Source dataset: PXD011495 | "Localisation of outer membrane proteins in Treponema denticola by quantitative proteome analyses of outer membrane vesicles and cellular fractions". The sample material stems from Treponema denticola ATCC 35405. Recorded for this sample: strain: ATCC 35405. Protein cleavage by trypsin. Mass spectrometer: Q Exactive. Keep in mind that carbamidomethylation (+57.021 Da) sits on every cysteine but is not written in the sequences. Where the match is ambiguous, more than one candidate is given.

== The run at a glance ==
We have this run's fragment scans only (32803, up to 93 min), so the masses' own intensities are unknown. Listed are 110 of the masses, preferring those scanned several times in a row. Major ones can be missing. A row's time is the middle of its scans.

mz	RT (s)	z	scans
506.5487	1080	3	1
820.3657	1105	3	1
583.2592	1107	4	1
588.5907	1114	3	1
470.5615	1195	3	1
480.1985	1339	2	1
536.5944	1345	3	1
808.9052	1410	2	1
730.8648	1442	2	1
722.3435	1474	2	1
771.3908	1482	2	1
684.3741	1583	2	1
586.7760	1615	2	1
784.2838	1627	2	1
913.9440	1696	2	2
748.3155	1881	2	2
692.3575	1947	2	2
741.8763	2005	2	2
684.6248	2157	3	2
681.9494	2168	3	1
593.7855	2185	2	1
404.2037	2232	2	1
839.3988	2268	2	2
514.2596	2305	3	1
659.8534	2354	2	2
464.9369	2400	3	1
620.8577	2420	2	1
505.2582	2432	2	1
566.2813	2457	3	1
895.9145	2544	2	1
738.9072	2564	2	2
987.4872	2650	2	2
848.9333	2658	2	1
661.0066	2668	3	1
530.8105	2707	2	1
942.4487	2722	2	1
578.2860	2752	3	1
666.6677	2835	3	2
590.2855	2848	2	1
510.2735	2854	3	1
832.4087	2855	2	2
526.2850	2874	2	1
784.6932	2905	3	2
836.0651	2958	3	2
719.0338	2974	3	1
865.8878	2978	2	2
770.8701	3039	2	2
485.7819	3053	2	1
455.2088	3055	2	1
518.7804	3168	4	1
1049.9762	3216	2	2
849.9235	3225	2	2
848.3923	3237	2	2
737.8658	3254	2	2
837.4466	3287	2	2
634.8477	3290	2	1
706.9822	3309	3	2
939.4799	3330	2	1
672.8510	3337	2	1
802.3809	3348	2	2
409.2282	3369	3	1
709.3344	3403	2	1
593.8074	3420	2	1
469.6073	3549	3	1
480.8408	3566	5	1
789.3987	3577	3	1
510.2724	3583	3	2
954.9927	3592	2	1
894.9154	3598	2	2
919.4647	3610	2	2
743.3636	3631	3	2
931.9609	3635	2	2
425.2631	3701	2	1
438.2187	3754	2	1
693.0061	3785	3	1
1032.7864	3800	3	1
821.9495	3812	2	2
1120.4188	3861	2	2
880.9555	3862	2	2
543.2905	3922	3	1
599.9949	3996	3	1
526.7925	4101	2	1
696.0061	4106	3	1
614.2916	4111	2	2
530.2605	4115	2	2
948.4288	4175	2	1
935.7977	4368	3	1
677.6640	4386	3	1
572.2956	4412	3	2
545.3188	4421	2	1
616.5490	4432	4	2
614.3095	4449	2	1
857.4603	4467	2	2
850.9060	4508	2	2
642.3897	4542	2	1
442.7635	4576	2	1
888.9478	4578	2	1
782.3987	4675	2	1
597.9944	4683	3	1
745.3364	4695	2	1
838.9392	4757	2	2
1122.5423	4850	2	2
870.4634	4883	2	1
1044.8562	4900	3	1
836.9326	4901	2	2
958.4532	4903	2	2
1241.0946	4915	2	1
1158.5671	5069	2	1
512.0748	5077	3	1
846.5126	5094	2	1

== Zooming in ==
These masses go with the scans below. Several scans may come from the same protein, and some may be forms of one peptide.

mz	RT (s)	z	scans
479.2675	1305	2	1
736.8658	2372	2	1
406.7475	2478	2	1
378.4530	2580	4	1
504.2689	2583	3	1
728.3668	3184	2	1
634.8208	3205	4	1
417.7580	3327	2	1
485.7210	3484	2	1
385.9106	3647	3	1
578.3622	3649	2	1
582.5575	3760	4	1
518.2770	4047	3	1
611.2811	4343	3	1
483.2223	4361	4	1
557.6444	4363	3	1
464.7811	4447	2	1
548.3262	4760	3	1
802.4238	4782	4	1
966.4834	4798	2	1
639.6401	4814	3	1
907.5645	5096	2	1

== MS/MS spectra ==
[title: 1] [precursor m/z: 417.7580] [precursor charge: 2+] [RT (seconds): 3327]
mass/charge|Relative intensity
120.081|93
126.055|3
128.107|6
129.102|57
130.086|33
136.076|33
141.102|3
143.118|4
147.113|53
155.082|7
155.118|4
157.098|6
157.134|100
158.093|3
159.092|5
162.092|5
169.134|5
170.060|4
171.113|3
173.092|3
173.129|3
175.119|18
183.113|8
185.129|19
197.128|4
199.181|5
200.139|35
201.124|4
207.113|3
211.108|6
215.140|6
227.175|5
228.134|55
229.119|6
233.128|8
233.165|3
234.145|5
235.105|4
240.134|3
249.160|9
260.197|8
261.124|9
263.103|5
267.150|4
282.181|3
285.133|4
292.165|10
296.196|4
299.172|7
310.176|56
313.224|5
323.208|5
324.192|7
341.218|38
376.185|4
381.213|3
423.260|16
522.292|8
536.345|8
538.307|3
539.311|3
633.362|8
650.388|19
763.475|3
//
Ions assigned: y1-H2O 129.102, y1-NH3 130.086, imm(Y) 136.076, y1 147.113, a2 157.134, b2 185.129, int. LL-CO 199.181, int. LN-CO 200.139, int. LL 227.175, int. LN 228.134, y2-H2O 292.165, b3 299.172, y2 310.176, int. LNL 341.218, y3 423.260, y4 536.345, y5-NH3 633.362, y5 650.388, y6 763.475
Sequence: ALNLLYK
Match probability: 0.99
Source protein: Membrane protein, putative (TDE_0707, Q73PT9)

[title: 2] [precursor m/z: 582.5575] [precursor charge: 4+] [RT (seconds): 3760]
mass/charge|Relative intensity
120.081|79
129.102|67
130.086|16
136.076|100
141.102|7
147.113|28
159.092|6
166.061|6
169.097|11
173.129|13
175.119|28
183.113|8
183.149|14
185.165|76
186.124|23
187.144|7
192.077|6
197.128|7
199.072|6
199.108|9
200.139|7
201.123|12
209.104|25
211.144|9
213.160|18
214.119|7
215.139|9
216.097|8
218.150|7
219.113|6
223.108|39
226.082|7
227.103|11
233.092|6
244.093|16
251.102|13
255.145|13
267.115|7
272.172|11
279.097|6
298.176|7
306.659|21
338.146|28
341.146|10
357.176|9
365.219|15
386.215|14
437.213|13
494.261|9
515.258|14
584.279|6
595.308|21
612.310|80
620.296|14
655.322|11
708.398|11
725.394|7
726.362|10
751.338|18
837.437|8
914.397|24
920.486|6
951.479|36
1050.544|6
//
Ions assigned: imm(F) 120.081, y1 175.119, b2 209.104, int. ASG 216.097, b4++ 219.113, y2-NH3 255.145, y2 272.172, int. PLS 298.176, y5++ 306.659, b3 338.146, int. PEN 341.146, y3 386.215, b4 437.213, y4 515.258, b5 584.279, y5 612.310, b6 655.322, y6 725.394, b7 726.362, y20-NH3++ 1050.544
Sequence: AHEVFAASGKPLSSFALPENPR with an M+2 precursor
Match probability: 0.99
Source protein: tRNA dimethylallyltransferase 1 (miaA1, Q73RN1)

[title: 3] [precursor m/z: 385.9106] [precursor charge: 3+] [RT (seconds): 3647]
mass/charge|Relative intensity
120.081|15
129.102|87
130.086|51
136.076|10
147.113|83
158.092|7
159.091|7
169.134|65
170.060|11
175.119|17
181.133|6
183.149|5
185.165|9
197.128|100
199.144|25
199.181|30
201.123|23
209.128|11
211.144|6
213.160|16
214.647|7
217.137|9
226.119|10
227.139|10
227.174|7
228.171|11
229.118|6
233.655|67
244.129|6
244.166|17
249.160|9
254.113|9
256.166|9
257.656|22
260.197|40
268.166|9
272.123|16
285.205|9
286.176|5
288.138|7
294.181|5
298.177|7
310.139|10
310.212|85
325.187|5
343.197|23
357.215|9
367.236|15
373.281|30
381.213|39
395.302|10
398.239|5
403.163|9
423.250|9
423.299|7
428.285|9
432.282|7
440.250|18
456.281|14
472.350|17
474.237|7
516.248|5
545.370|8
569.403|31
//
Ions assigned: y1-H2O 129.102, y1-NH3 130.086, y1 147.113, b2-NH3 211.144, b2 228.171, y2 260.197, y5++ 285.205, int. PVL 310.212, b3-H2O 325.187, b3 343.197, int. KDI 357.215, y3 373.281, int. PVLI 423.299, a4 428.285, b8-NH3++ 440.250, b4 456.281, y4 472.350, y5 569.403
Sequence: VKDIMPVLIK
Match probability: 0.99
Source protein: Mannosylglycerate hydrolase MGH1-like glycoside hydrolase domain-containing protein (TDE_0996, Q73P04)

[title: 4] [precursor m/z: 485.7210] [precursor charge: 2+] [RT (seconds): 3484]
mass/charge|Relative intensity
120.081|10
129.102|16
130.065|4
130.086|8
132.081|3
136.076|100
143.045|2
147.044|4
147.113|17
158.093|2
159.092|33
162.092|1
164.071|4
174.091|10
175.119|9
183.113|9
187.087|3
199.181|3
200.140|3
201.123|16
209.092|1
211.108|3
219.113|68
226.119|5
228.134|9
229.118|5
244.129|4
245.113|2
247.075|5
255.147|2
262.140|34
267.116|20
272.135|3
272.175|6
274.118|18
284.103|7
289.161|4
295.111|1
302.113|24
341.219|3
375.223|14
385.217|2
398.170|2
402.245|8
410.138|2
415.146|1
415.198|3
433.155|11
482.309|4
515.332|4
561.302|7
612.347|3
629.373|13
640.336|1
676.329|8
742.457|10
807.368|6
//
Ions assigned: y1-H2O 129.102, y1-NH3 130.086, imm(Y) 136.076, y1 147.113, imm(W) 159.092, int. ID-CO 201.123, int. ID 229.118, y2-H2O 244.129, y2-NH3 245.113, int. MD 247.075, y2 262.140, a2 267.116, int. DW-CO 274.118, b2 295.111, int. DW 302.113, y3 375.223, b3 410.138, int. DWI 415.198, int. MDW 433.155, y4 561.302, y5 676.329, y6 807.368
Sequence: YMDWIDK
Match probability: 0.99
Source protein: Mannosylglycerate hydrolase MGH1-like glycoside hydrolase domain-containing protein (TDE_0996, Q73P04)

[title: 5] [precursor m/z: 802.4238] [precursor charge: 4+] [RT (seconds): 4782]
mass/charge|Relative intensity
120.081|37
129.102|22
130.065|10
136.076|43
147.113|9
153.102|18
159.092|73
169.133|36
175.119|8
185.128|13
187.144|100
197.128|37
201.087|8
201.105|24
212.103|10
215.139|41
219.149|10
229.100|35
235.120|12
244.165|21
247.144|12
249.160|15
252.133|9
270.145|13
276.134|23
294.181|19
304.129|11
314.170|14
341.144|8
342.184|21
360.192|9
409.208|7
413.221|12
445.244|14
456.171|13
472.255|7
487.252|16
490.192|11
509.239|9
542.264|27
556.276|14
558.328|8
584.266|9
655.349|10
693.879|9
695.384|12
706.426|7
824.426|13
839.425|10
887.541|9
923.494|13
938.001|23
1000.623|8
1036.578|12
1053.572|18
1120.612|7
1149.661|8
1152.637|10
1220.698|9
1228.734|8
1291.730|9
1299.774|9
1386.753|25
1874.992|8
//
Ions assigned: imm(F) 120.081, y1-H2O 129.102, y1 147.113, imm(W) 159.092, int. LA 185.128, a2 187.144, b2-H2O 197.128, int. AE 201.087, int. PM-CO 201.105, int. PN 212.103, b2 215.139, int. PM 229.100, y2 244.165, int. AGF 276.134, int. LAE 314.170, int. PNE 341.144, int. PML 342.184, int. PMLA 413.221, y4 445.244, int. PNED 456.171, b5-H2O 472.255, int. PMLAE 542.264, y5 558.328, int. PNEDK 584.266, int. PMLAEI 655.349, y6 695.384, y7 824.426, y8 923.494, y17++ 938.001, y9 1036.578, y10 1149.661, y11 1220.698, y12 1291.730, y17 1874.992
Sequence: TLAGFWPMLAEIPNEDKAALLVEHLSNPK with an M+2 precursor
Match probability: 0.90
Source protein: Mannosylglycerate hydrolase MGH1-like glycoside hydrolase domain-containing protein (TDE_0996, Q73P04)

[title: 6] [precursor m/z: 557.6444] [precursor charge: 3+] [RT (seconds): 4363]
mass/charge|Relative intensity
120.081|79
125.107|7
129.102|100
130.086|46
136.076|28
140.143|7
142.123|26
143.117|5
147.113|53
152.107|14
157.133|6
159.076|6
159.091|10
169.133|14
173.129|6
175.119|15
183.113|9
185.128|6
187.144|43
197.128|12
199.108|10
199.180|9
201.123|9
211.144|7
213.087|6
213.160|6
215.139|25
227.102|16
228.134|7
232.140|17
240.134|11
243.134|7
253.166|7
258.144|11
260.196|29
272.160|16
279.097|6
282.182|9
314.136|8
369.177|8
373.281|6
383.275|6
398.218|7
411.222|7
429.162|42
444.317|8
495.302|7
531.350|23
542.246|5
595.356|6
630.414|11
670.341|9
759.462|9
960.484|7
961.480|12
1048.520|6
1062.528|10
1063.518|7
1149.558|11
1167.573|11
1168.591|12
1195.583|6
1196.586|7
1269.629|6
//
Ions assigned: y1-H2O 129.102, y1-NH3 130.086, y1 147.113, y3++ 187.144, int. VSA-H2O 240.134, int. VSA 258.144, y2 260.196, int. SAL 272.160, int. PES 314.136, y3 373.281, int. PESD 429.162, y4 444.317, y5 531.350, int. PESDL 542.246, y6 630.414, b6 670.341, y7 759.462
Sequence: LKPESDLEEVSALIK
Match probability: 0.99
Source protein: tRNA dimethylallyltransferase 1 (miaA1, Q73RN1)

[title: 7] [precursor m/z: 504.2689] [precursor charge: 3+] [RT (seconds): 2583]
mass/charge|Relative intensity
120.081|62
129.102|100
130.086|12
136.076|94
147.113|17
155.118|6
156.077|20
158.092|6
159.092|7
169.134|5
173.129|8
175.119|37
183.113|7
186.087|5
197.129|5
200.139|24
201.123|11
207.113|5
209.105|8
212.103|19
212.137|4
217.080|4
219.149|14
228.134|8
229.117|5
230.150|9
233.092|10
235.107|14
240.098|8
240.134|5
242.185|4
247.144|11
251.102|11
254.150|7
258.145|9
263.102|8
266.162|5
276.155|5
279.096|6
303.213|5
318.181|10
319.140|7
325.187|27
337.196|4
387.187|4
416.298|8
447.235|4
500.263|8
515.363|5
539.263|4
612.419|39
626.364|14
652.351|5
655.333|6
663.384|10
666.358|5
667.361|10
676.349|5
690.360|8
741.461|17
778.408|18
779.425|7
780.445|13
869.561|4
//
Ions assigned: imm(F) 120.081, imm(Y) 136.076, y1-NH3 158.092, y1 175.119, y3-NH3++ 200.139, a2 251.102, b2 279.096, y2 303.213, y3 416.298, y4 515.363, y5 612.419, y6 741.461, y7 869.561
Sequence: YDFDTKEPVLKR
Match probability: 0.99
Source protein: Mannosylglycerate hydrolase MGH1-like glycoside hydrolase domain-containing protein (TDE_0996, Q73P04)

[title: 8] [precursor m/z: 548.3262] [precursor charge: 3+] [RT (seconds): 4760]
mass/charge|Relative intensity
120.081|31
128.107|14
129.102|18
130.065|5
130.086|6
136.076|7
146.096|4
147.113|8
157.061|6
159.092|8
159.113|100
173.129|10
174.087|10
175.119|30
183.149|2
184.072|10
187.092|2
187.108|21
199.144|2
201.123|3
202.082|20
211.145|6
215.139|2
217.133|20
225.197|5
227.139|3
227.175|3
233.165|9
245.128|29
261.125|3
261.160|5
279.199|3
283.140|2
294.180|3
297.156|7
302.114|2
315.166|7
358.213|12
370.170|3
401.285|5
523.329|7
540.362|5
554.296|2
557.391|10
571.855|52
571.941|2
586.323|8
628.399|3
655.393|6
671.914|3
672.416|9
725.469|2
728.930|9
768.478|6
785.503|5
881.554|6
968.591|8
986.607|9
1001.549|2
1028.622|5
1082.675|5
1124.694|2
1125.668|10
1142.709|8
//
Ions assigned: imm(F) 120.081, a2 159.113, int. SI-CO 173.129, int. NS-CO 174.087, y1 175.119, int. IP-CO 183.149, int. NS-H2O 184.072, b2 187.108, int. SI 201.123, int. NS 202.082, int. IP 211.145, int. PF-CO 217.133, int. II 227.175, int. FI-CO 233.165, int. PF 245.128, int. FI 261.160, y4++ 279.199, b3-H2O 283.140, int. NSI-H2O 297.156, int. NSI 315.166, int. IPF 358.213, b4-H2O 370.170, y8++ 523.329, y4-NH3 540.362, y4 557.391, y9++ 571.855, int. PFIID 586.323, y10++ 628.399, y5-NH3 655.393, y11++ 671.914, y5 672.416, y12++ 728.930, y6-NH3 768.478, y6 785.503, y7-NH3 881.554, y8-NH3 1028.622, y9-H2O 1124.694, y9-NH3 1125.668, y9 1142.709
Sequence: SVNSIPFIIDLLRR
Match probability: 0.99
Source protein: Membrane protein, putative (TDE_0707, Q73PT9)

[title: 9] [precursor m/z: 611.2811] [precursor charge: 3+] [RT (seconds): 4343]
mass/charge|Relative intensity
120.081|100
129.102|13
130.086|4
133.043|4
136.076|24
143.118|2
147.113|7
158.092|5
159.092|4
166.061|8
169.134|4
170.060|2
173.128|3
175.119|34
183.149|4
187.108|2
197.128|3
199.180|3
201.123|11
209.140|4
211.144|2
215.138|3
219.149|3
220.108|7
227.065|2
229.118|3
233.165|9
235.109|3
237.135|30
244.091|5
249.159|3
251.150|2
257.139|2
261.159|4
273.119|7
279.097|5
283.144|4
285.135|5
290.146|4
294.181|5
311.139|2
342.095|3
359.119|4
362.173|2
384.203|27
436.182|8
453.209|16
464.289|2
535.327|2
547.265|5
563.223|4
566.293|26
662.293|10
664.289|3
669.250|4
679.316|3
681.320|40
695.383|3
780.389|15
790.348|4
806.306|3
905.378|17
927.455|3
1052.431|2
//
Ions assigned: imm(F) 120.081, imm(Y) 136.076, y1-NH3 158.092, y1 175.119, int. DI-CO 201.123, a2 209.140, int. DI 229.118, b2 237.135, int. DQ 244.091, int. HF-CO 257.139, y2-NH3 273.119, int. YD 279.097, int. FY-CO 283.144, int. HF 285.135, y2 290.146, int. FY 311.139, int. DQD 359.119, int. DFV 362.173, b3 384.203, y3-NH3 436.182, y3 453.209, b4 547.265, int. HFYD 563.223, y4 566.293, b5 662.293, y5-NH3 664.289, y5 681.320, y6 780.389, b6 790.348, b7 905.378, y7 927.455
Sequence: VHFYDQDFVDIYDR
Match probability: 0.99
Source protein: Mannosylglycerate hydrolase MGH1-like glycoside hydrolase domain-containing protein (TDE_0996, Q73P04)

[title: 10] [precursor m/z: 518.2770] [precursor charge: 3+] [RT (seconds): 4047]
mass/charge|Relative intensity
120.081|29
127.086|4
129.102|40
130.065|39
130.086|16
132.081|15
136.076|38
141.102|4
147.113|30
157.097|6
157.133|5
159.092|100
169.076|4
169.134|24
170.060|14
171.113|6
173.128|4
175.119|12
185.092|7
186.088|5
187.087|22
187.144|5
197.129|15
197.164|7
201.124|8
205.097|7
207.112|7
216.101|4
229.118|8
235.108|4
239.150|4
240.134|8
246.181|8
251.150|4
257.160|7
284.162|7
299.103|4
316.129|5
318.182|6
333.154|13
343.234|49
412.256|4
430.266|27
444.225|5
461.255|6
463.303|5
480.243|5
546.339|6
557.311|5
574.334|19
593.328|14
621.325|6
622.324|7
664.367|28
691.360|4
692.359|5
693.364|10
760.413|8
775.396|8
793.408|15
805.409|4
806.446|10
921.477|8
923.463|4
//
Ions assigned: b2-H2O++ 120.081, y1-H2O 129.102, y1-NH3 130.086, imm(Y) 136.076, y1 147.113, int. SP-CO 157.097, imm(W) 159.092, int. PV-CO 169.134, int. SP 185.092, int. QG 186.088, int. PV 197.129, int. GF 205.097, int. AY-CO 207.112, int. AY 235.108, b2-H2O 239.150, b2-NH3 240.134, y2 246.181, b2 257.160, int. SPV 284.162, int. WE 316.129, int. GFL 318.182, int. QGF 333.154, y3 343.234, y4-H2O 412.256, y4 430.266, b4-NH3 444.225, b4 461.255, a5 546.339, b5-NH3 557.311, b5 574.334, y5 593.328, y6 664.367, b6 760.413, y7-H2O 775.396, y7 793.408
Sequence: KQGFLWEAYSPVK
Match probability: 0.99
Source protein: Mannosylglycerate hydrolase MGH1-like glycoside hydrolase domain-containing protein (TDE_0996, Q73P04)

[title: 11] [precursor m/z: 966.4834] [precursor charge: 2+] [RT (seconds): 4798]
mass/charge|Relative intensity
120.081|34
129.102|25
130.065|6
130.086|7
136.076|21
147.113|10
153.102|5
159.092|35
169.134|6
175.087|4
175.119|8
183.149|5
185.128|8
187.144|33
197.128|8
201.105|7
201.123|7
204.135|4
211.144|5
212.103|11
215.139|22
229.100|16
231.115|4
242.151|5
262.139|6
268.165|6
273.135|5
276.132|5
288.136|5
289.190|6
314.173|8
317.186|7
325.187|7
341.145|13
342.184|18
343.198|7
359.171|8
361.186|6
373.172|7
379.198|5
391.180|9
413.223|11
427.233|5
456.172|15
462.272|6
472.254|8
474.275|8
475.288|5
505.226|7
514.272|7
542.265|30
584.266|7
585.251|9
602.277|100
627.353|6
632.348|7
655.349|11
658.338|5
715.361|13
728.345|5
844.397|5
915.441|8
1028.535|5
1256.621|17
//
Ions assigned: imm(F) 120.081, y1-H2O 129.102, y1-NH3 130.086, y1 147.113, imm(W) 159.092, int. IP-CO 183.149, int. LA 185.128, a2 187.144, b2-H2O 197.128, int. PM-CO 201.105, int. IP 211.144, int. PN 212.103, b2 215.139, int. PM 229.100, int. LAG 242.151, y2 262.139, b3-H2O 268.165, int. AGF 276.132, int. LAE 314.173, b4-H2O 325.187, int. PNE 341.145, int. PML 342.184, b4 343.198, y3-H2O 373.172, y3 391.180, int. PMLA 413.223, int. PNED 456.172, b5-H2O 472.254, y4 505.226, int. PMLAE 542.265, y5-H2O 584.266, y5-NH3 585.251, y5 602.277, int. PMLAEI 655.349, b6-H2O 658.338, y6 715.361, y7 844.397, y8 915.441, y11 1256.621
Sequence: TLAGFWPMLAEIPNEDK
Match probability: 0.99
Source protein: Mannosylglycerate hydrolase MGH1-like glycoside hydrolase domain-containing protein (TDE_0996, Q73P04)

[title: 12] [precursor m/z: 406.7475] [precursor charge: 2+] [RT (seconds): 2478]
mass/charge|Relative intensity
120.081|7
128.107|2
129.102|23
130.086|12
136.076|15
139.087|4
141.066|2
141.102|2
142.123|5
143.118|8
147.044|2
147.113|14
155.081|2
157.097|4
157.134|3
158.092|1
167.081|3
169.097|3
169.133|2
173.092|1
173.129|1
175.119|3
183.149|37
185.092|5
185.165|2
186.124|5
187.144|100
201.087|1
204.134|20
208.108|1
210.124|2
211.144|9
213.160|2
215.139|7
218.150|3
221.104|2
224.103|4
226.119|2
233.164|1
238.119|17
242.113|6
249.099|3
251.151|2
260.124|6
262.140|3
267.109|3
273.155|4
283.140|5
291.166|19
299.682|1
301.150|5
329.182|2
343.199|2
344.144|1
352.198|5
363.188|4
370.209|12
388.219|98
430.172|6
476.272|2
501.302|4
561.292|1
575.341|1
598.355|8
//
Ions assigned: y1-H2O 129.102, y1-NH3 130.086, y1 147.113, int. PS-CO 157.097, int. PS-H2O 167.081, int. LP-CO 183.149, int. PS 185.092, y2-H2O 186.124, a2 187.144, y2 204.134, int. LP 211.144, b2 215.139, int. PSG-H2O 224.103, int. PSG 242.113, y3-H2O 273.155, y3 291.166, y6++ 299.682, y4-H2O 370.209, y4 388.219, y5 501.302, y6 598.355
Sequence: TLPIPSGK
Match probability: 0.99
Source protein: Mannosylglycerate hydrolase MGH1-like glycoside hydrolase domain-containing protein (TDE_0996, Q73P04)

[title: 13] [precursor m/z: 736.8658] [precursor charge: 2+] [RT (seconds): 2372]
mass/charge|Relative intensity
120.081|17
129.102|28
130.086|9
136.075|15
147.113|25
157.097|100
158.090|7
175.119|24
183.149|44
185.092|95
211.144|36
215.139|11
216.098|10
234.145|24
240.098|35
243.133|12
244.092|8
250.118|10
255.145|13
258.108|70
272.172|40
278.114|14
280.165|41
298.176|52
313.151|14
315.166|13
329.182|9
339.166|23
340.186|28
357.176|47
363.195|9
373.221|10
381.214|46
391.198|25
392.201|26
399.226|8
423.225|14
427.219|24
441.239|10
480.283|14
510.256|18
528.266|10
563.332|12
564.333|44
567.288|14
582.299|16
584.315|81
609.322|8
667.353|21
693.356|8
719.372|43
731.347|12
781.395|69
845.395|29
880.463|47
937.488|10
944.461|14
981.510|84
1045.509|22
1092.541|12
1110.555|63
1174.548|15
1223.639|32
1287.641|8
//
Ions assigned: a2 157.097, y1-NH3 158.090, y1 175.119, b2 185.092, y2-NH3 255.145, y2 272.172, b3-H2O 280.165, b3 298.176, int. PNT 313.151, int. TVN 315.166, int. PLE 340.186, y6-H2O++ 357.176, y3 373.221, a4 399.226, b4 427.219, b5-H2O 510.256, b5 528.266, y5-NH3 567.288, y5 584.315, b6-H2O 609.322, y6-CH4SO 667.353, y6 731.347, y7-CH4SO 781.395, y7 845.395, y8-CH4SO 880.463, y8 944.461, y9-CH4SO 981.510, y9 1045.509, y10-CH4SO 1110.555, y10 1174.548, y11-CH4SO 1223.639, y11 1287.641
Sequence: SPLETVNM[+15.9949]PNTPR with an M+1 precursor
Match probability: 0.99
Source protein: Mannosylglycerate hydrolase MGH1-like glycoside hydrolase domain-containing protein (TDE_0996, Q73P04)

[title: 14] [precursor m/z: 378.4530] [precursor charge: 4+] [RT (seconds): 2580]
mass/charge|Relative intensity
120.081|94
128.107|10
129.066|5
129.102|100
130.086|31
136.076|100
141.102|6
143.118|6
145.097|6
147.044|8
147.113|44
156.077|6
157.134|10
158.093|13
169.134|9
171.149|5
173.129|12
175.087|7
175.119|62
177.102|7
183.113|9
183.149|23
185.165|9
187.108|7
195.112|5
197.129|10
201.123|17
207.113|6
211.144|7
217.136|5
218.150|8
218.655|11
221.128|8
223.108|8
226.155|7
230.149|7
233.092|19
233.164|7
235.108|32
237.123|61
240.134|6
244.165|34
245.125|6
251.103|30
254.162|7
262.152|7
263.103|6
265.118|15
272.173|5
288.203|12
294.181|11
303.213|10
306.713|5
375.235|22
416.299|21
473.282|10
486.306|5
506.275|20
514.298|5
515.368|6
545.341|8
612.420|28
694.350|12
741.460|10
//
Same neutral mass as scan 7, in a different charge state and at about the same time. Shared peaks include scan 7's y1, y2, y3, y4, y5 and y6.
Ions assigned: imm(F) 120.081, imm(Y) 136.076, y1-NH3 158.093, y1 175.119, a2 251.103, y2 303.213, y5++ 306.713, y3 416.299, y4 515.368, y5 612.420, y6 741.460
Sequence: YDFDTKEPVLKR
Match probability: 0.99
Source protein: Mannosylglycerate hydrolase MGH1-like glycoside hydrolase domain-containing protein (TDE_0996, Q73P04)

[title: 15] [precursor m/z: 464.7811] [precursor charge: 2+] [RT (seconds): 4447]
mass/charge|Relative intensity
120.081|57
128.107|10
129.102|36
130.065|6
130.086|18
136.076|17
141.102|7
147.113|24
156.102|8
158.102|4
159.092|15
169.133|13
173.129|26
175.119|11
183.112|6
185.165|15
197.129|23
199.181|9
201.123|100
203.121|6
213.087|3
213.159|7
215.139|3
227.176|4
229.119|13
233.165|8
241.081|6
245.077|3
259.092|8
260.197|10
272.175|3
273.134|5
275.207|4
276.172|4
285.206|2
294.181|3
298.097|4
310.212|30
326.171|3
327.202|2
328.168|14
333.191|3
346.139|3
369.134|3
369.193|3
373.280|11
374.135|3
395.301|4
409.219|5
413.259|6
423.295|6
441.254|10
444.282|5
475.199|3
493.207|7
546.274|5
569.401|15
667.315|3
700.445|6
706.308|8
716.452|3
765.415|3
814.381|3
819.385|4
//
Against scan 3, this peptide measures about 227.16 Da lighter. Shared peaks include that scan's y1, y2, y3, y5 and y5++. Moved by the same mass: scan 3's b4 to 229.119 (b2 here).
Ions assigned: y1-H2O 129.102, y1-NH3 130.086, y1 147.113, a2 201.123, b2 229.119, y2 260.197, y5++ 285.206, int. PVL 310.212, int. MPV 328.168, y3 373.280, int. PVLI 423.295, int. IMPV 441.254, y5 569.401, y6 700.445
Sequence: DIMPVLIK
Match probability: 0.98
Source protein: Mannosylglycerate hydrolase MGH1-like glycoside hydrolase domain-containing protein (TDE_0996, Q73P04)

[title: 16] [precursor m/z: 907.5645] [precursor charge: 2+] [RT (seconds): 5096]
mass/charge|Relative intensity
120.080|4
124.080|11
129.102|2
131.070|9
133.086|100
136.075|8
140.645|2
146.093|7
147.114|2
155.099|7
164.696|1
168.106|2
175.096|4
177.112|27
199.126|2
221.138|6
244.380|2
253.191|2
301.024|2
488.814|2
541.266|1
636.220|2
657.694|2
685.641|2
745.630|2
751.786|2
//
Ions assigned: no ion series assigned
Sequence: none found

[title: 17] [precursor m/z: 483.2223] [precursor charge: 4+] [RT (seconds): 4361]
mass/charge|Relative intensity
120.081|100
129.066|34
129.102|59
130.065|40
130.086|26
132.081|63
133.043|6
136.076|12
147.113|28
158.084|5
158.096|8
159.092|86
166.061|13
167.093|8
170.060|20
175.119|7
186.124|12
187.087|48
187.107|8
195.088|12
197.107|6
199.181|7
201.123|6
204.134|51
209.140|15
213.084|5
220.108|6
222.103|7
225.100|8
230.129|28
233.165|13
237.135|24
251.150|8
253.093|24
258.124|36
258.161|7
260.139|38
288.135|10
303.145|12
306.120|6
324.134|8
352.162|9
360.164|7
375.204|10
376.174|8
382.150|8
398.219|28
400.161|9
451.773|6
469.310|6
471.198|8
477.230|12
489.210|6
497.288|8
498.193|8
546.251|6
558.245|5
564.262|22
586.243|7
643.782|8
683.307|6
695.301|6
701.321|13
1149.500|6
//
Ions assigned: imm(F) 120.081, y1-H2O 129.102, y1-NH3 130.086, y1 147.113, imm(W) 159.092, y2-H2O 186.124, y2-NH3 187.107, y2 204.134, a2 260.139, b2 288.135, int. VHD 352.162, int. HDF 400.161, y5 477.230, y6-H2O 546.251, int. FWHS 558.245, y6 564.262, int. HDFW 586.243, y11++ 643.782, y7-H2O 683.307, y7 701.321, y10 1149.500
Sequence: TWAWVHDFWHSTGDGK
Match probability: 0.98
Source protein: Mannosylglycerate hydrolase MGH1-like glycoside hydrolase domain-containing protein (TDE_0996, Q73P04)

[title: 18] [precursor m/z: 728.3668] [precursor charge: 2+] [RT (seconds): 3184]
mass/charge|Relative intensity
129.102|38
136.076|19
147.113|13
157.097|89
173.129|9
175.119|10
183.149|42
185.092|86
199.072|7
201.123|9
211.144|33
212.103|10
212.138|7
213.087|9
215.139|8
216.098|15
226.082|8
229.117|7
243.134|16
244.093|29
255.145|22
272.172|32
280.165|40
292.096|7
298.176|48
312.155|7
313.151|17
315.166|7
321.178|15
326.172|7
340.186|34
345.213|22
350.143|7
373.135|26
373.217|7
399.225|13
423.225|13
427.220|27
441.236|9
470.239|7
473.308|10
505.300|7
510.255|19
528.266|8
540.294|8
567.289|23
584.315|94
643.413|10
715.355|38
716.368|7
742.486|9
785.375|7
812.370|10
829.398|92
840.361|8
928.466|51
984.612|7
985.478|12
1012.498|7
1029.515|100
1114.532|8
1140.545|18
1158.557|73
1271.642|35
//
Ions assigned: a2 157.097, int. TV-CO 173.129, y1 175.119, int. PL-CO 183.149, b2 185.092, int. TV 201.123, int. PL 211.144, int. PN 212.103, int. LE-CO 215.139, int. NT 216.098, int. LE 243.134, y2-NH3 255.145, y2 272.172, b3-H2O 280.165, b3 298.176, int. PNT 313.151, int. TVN 315.166, int. PLE 340.186, y3 373.217, a4 399.225, b4 427.220, int. PLET 441.236, y4-NH3 470.239, b5-H2O 510.255, b5 528.266, y5-NH3 567.289, y5 584.315, y6 715.355, y7-NH3 812.370, y7 829.398, y8 928.466, y9 1029.515, y10-H2O 1140.545, y10 1158.557, y11 1271.642
Sequence: SPLETVNMPNTPR
Match probability: 0.99
Source protein: Mannosylglycerate hydrolase MGH1-like glycoside hydrolase domain-containing protein (TDE_0996, Q73P04)

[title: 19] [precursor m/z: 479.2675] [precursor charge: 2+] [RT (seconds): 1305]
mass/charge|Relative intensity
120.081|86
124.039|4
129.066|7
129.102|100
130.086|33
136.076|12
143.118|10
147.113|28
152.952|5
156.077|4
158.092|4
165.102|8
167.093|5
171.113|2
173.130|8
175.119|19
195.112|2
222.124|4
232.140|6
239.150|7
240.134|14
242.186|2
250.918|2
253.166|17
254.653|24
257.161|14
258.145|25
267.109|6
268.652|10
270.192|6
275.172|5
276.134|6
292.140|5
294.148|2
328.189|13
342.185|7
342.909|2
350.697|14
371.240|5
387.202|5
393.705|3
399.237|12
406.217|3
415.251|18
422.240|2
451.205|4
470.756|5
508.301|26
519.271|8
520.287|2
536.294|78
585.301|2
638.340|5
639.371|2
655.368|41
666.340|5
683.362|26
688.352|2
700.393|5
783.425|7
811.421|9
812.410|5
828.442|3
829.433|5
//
Ions assigned: imm(F) 120.081, y1-H2O 129.102, y1-NH3 130.086, y1 147.113, b2-NH3 253.166, y2-H2O 257.161, y2-NH3 258.145, int. EH 267.109, b4++ 268.652, b2 270.192, y2 275.172, int. FQ 276.134, b5++ 342.185, a3 371.240, b3 399.237, b6++ 406.217, y3 422.240, precursor-NH3++ 470.756, a4 508.301, b4-NH3 519.271, b4 536.294, a5 655.368, b5-NH3 666.340, b5 683.362, y5 688.352, a6 783.425, b6 811.421
Sequence: IREHFQK
Match probability: 0.98
Source protein: tRNA dimethylallyltransferase 1 (miaA1, Q73RN1)

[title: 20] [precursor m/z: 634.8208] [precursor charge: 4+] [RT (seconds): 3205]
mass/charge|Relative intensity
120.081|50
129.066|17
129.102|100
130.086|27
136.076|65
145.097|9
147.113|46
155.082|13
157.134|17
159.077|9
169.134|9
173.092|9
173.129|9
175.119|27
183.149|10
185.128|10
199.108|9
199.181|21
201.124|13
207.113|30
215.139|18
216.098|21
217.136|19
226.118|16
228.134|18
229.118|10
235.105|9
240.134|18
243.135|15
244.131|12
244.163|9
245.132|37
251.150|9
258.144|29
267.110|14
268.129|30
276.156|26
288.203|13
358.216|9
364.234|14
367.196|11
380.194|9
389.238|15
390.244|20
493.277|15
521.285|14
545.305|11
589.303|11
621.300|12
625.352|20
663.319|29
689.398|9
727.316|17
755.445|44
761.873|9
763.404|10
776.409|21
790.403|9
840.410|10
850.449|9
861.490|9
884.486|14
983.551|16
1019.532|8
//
Ions assigned: imm(Y) 136.076, y1 175.119, a2 199.181, b3 364.234, b4 493.277, y10-CH4SO++ 589.303, y10++ 621.300, y5-CH4SO 663.319, b6-H2O 689.398, y5 727.316, y6-CH4SO 776.409, y6 840.410, b8-H2O 861.490, y8-CH4SO 1019.532
Sequence: ILHELTATASQESADKLNQYM[+15.9949]R with an M+1 precursor
Match probability: 0.90
Source protein: Membrane protein, putative (TDE_0707, Q73PT9)

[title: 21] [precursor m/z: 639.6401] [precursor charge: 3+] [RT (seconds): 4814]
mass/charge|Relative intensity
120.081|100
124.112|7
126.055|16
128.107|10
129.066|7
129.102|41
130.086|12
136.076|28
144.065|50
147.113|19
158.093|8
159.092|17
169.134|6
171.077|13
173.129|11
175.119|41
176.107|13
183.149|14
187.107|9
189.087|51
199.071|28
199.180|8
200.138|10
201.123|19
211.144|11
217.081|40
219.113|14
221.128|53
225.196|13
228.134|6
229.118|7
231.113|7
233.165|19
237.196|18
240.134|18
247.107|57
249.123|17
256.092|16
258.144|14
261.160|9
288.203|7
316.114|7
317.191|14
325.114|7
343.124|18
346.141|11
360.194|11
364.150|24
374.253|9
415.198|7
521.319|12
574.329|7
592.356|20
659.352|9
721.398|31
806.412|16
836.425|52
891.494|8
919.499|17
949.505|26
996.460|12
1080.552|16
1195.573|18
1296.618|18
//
Ions assigned: imm(F) 120.081, y1-NH3 158.093, int. SI-CO 173.129, y1 175.119, a2 189.087, b2-H2O 199.071, int. AK 200.138, int. SI 201.123, b2 217.081, int. AF 219.113, int. FT-CO 221.128, int. LD 229.118, int. FT-H2O 231.113, int. GSI-H2O 240.134, int. FT 249.123, b3-H2O 256.092, int. GSI 258.144, y4++ 261.160, int. DEA 316.114, b4-H2O 343.124, int. FTD-H2O 346.141, int. FTD 364.150, y3 374.253, y4 521.319, y5 592.356, y6 721.398, y7 836.425, y8 949.505, y9 1080.552, y10 1195.573, y11 1296.618
Sequence: DTGSIFTDMLDEAFAKR
Match probability: 0.99
Source protein: Membrane protein, putative (TDE_0707, Q73PT9)

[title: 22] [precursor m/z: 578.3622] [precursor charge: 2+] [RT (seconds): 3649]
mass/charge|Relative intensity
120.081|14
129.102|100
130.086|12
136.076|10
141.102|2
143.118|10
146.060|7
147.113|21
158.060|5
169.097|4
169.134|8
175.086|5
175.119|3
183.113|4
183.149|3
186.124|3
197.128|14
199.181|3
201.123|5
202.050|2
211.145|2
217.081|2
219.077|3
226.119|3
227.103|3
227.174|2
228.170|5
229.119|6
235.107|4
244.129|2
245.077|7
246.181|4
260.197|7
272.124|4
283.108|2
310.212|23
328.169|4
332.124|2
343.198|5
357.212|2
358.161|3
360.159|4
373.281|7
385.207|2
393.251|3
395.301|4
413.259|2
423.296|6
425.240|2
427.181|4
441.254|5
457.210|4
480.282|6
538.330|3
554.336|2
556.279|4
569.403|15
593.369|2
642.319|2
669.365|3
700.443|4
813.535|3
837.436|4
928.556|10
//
The same neutral mass as scan 3, in a different charge state and at about the same time. The peaks in common include that scan's b2, b3, y1, y2, y3 and y5.
Ions assigned: y1-H2O 129.102, y1-NH3 130.086, y1 147.113, b2-NH3 211.145, b2 228.170, y2 260.197, int. PVL 310.212, int. MPV 328.169, b3 343.198, int. KDI 357.212, int. DIM 360.159, y3 373.281, int. PVLI 423.296, int. IMPV 441.254, int. DIMP 457.210, y5 569.403, y6 700.443, y7 813.535, y8 928.556
Sequence: VKDIMPVLIK
Match probability: 0.99
Source protein: Mannosylglycerate hydrolase MGH1-like glycoside hydrolase domain-containing protein (TDE_0996, Q73P04)

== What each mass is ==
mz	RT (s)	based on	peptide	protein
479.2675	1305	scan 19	IREHFQK	miaA1
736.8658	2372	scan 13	SPLETVNM[+15.9949]PNTPR with an M+1 precursor	Mannosylglycerate hydrolase MGH1-like glycoside hydrolase domain-containing protein (Q73P04)
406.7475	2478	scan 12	TLPIPSGK	Mannosylglycerate hydrolase MGH1-like glycoside hydrolase domain-containing protein (Q73P04)
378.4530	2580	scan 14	YDFDTKEPVLKR	Mannosylglycerate hydrolase MGH1-like glycoside hydrolase domain-containing protein (Q73P04)
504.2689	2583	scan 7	YDFDTKEPVLKR	Mannosylglycerate hydrolase MGH1-like glycoside hydrolase domain-containing protein (Q73P04)
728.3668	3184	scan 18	SPLETVNMPNTPR	Mannosylglycerate hydrolase MGH1-like glycoside hydrolase domain-containing protein (Q73P04)
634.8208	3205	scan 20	ILHELTATASQESADKLNQYM[+15.9949]R with an M+1 precursor	Membrane protein, putative (Q73PT9)
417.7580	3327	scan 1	ALNLLYK	Membrane protein, putative (Q73PT9)
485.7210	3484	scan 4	YMDWIDK	Mannosylglycerate hydrolase MGH1-like glycoside hydrolase domain-containing protein (Q73P04)
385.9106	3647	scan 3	VKDIMPVLIK	Mannosylglycerate hydrolase MGH1-like glycoside hydrolase domain-containing protein (Q73P04)
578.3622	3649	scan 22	VKDIMPVLIK	Mannosylglycerate hydrolase MGH1-like glycoside hydrolase domain-containing protein (Q73P04)
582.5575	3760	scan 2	AHEVFAASGKPLSSFALPENPR with an M+2 precursor	miaA1
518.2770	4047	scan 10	KQGFLWEAYSPVK	Mannosylglycerate hydrolase MGH1-like glycoside hydrolase domain-containing protein (Q73P04)
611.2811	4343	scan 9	VHFYDQDFVDIYDR	Mannosylglycerate hydrolase MGH1-like glycoside hydrolase domain-containing protein (Q73P04)
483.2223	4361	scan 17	TWAWVHDFWHSTGDGK	Mannosylglycerate hydrolase MGH1-like glycoside hydrolase domain-containing protein (Q73P04)
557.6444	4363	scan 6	LKPESDLEEVSALIK	miaA1
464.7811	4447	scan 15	DIMPVLIK	Mannosylglycerate hydrolase MGH1-like glycoside hydrolase domain-containing protein (Q73P04)
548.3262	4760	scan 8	SVNSIPFIIDLLRR	Membrane protein, putative (Q73PT9)
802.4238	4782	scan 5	TLAGFWPMLAEIPNEDKAALLVEHLSNPK with an M+2 precursor	Mannosylglycerate hydrolase MGH1-like glycoside hydrolase domain-containing protein (Q73P04)
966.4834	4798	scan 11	TLAGFWPMLAEIPNEDK	Mannosylglycerate hydrolase MGH1-like glycoside hydrolase domain-containing protein (Q73P04)
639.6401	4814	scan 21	DTGSIFTDMLDEAFAKR	Membrane protein, putative (Q73PT9)
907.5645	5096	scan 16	unassigned	-

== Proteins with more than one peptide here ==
- Scans 1, 8, 20 and 21: 4 peptides of Membrane protein, putative (TDE_0707, Q73PT9). These scans cover residues 471-477, 490-511, 626-639 and 677-693 of its 771 residues.
- Scans 2, 6 and 19: 3 peptides of tRNA dimethylallyltransferase 1 (miaA1, Q73RN1). These scans cover residues 137-143, 179-200 and 267-281 of its 328 residues.
- Scans 3, 4, 5, 7, 9, 10, 11, 12, 13, 14, 15, 17, 18 and 22: 11 peptides of Mannosylglycerate hydrolase MGH1-like glycoside hydrolase domain-containing protein (TDE_0996, Q73P04). These scans cover residues 9-38, 97-108, 136-152, 163-175, 248-276, 349-361 and 462-469 of its 477 residues.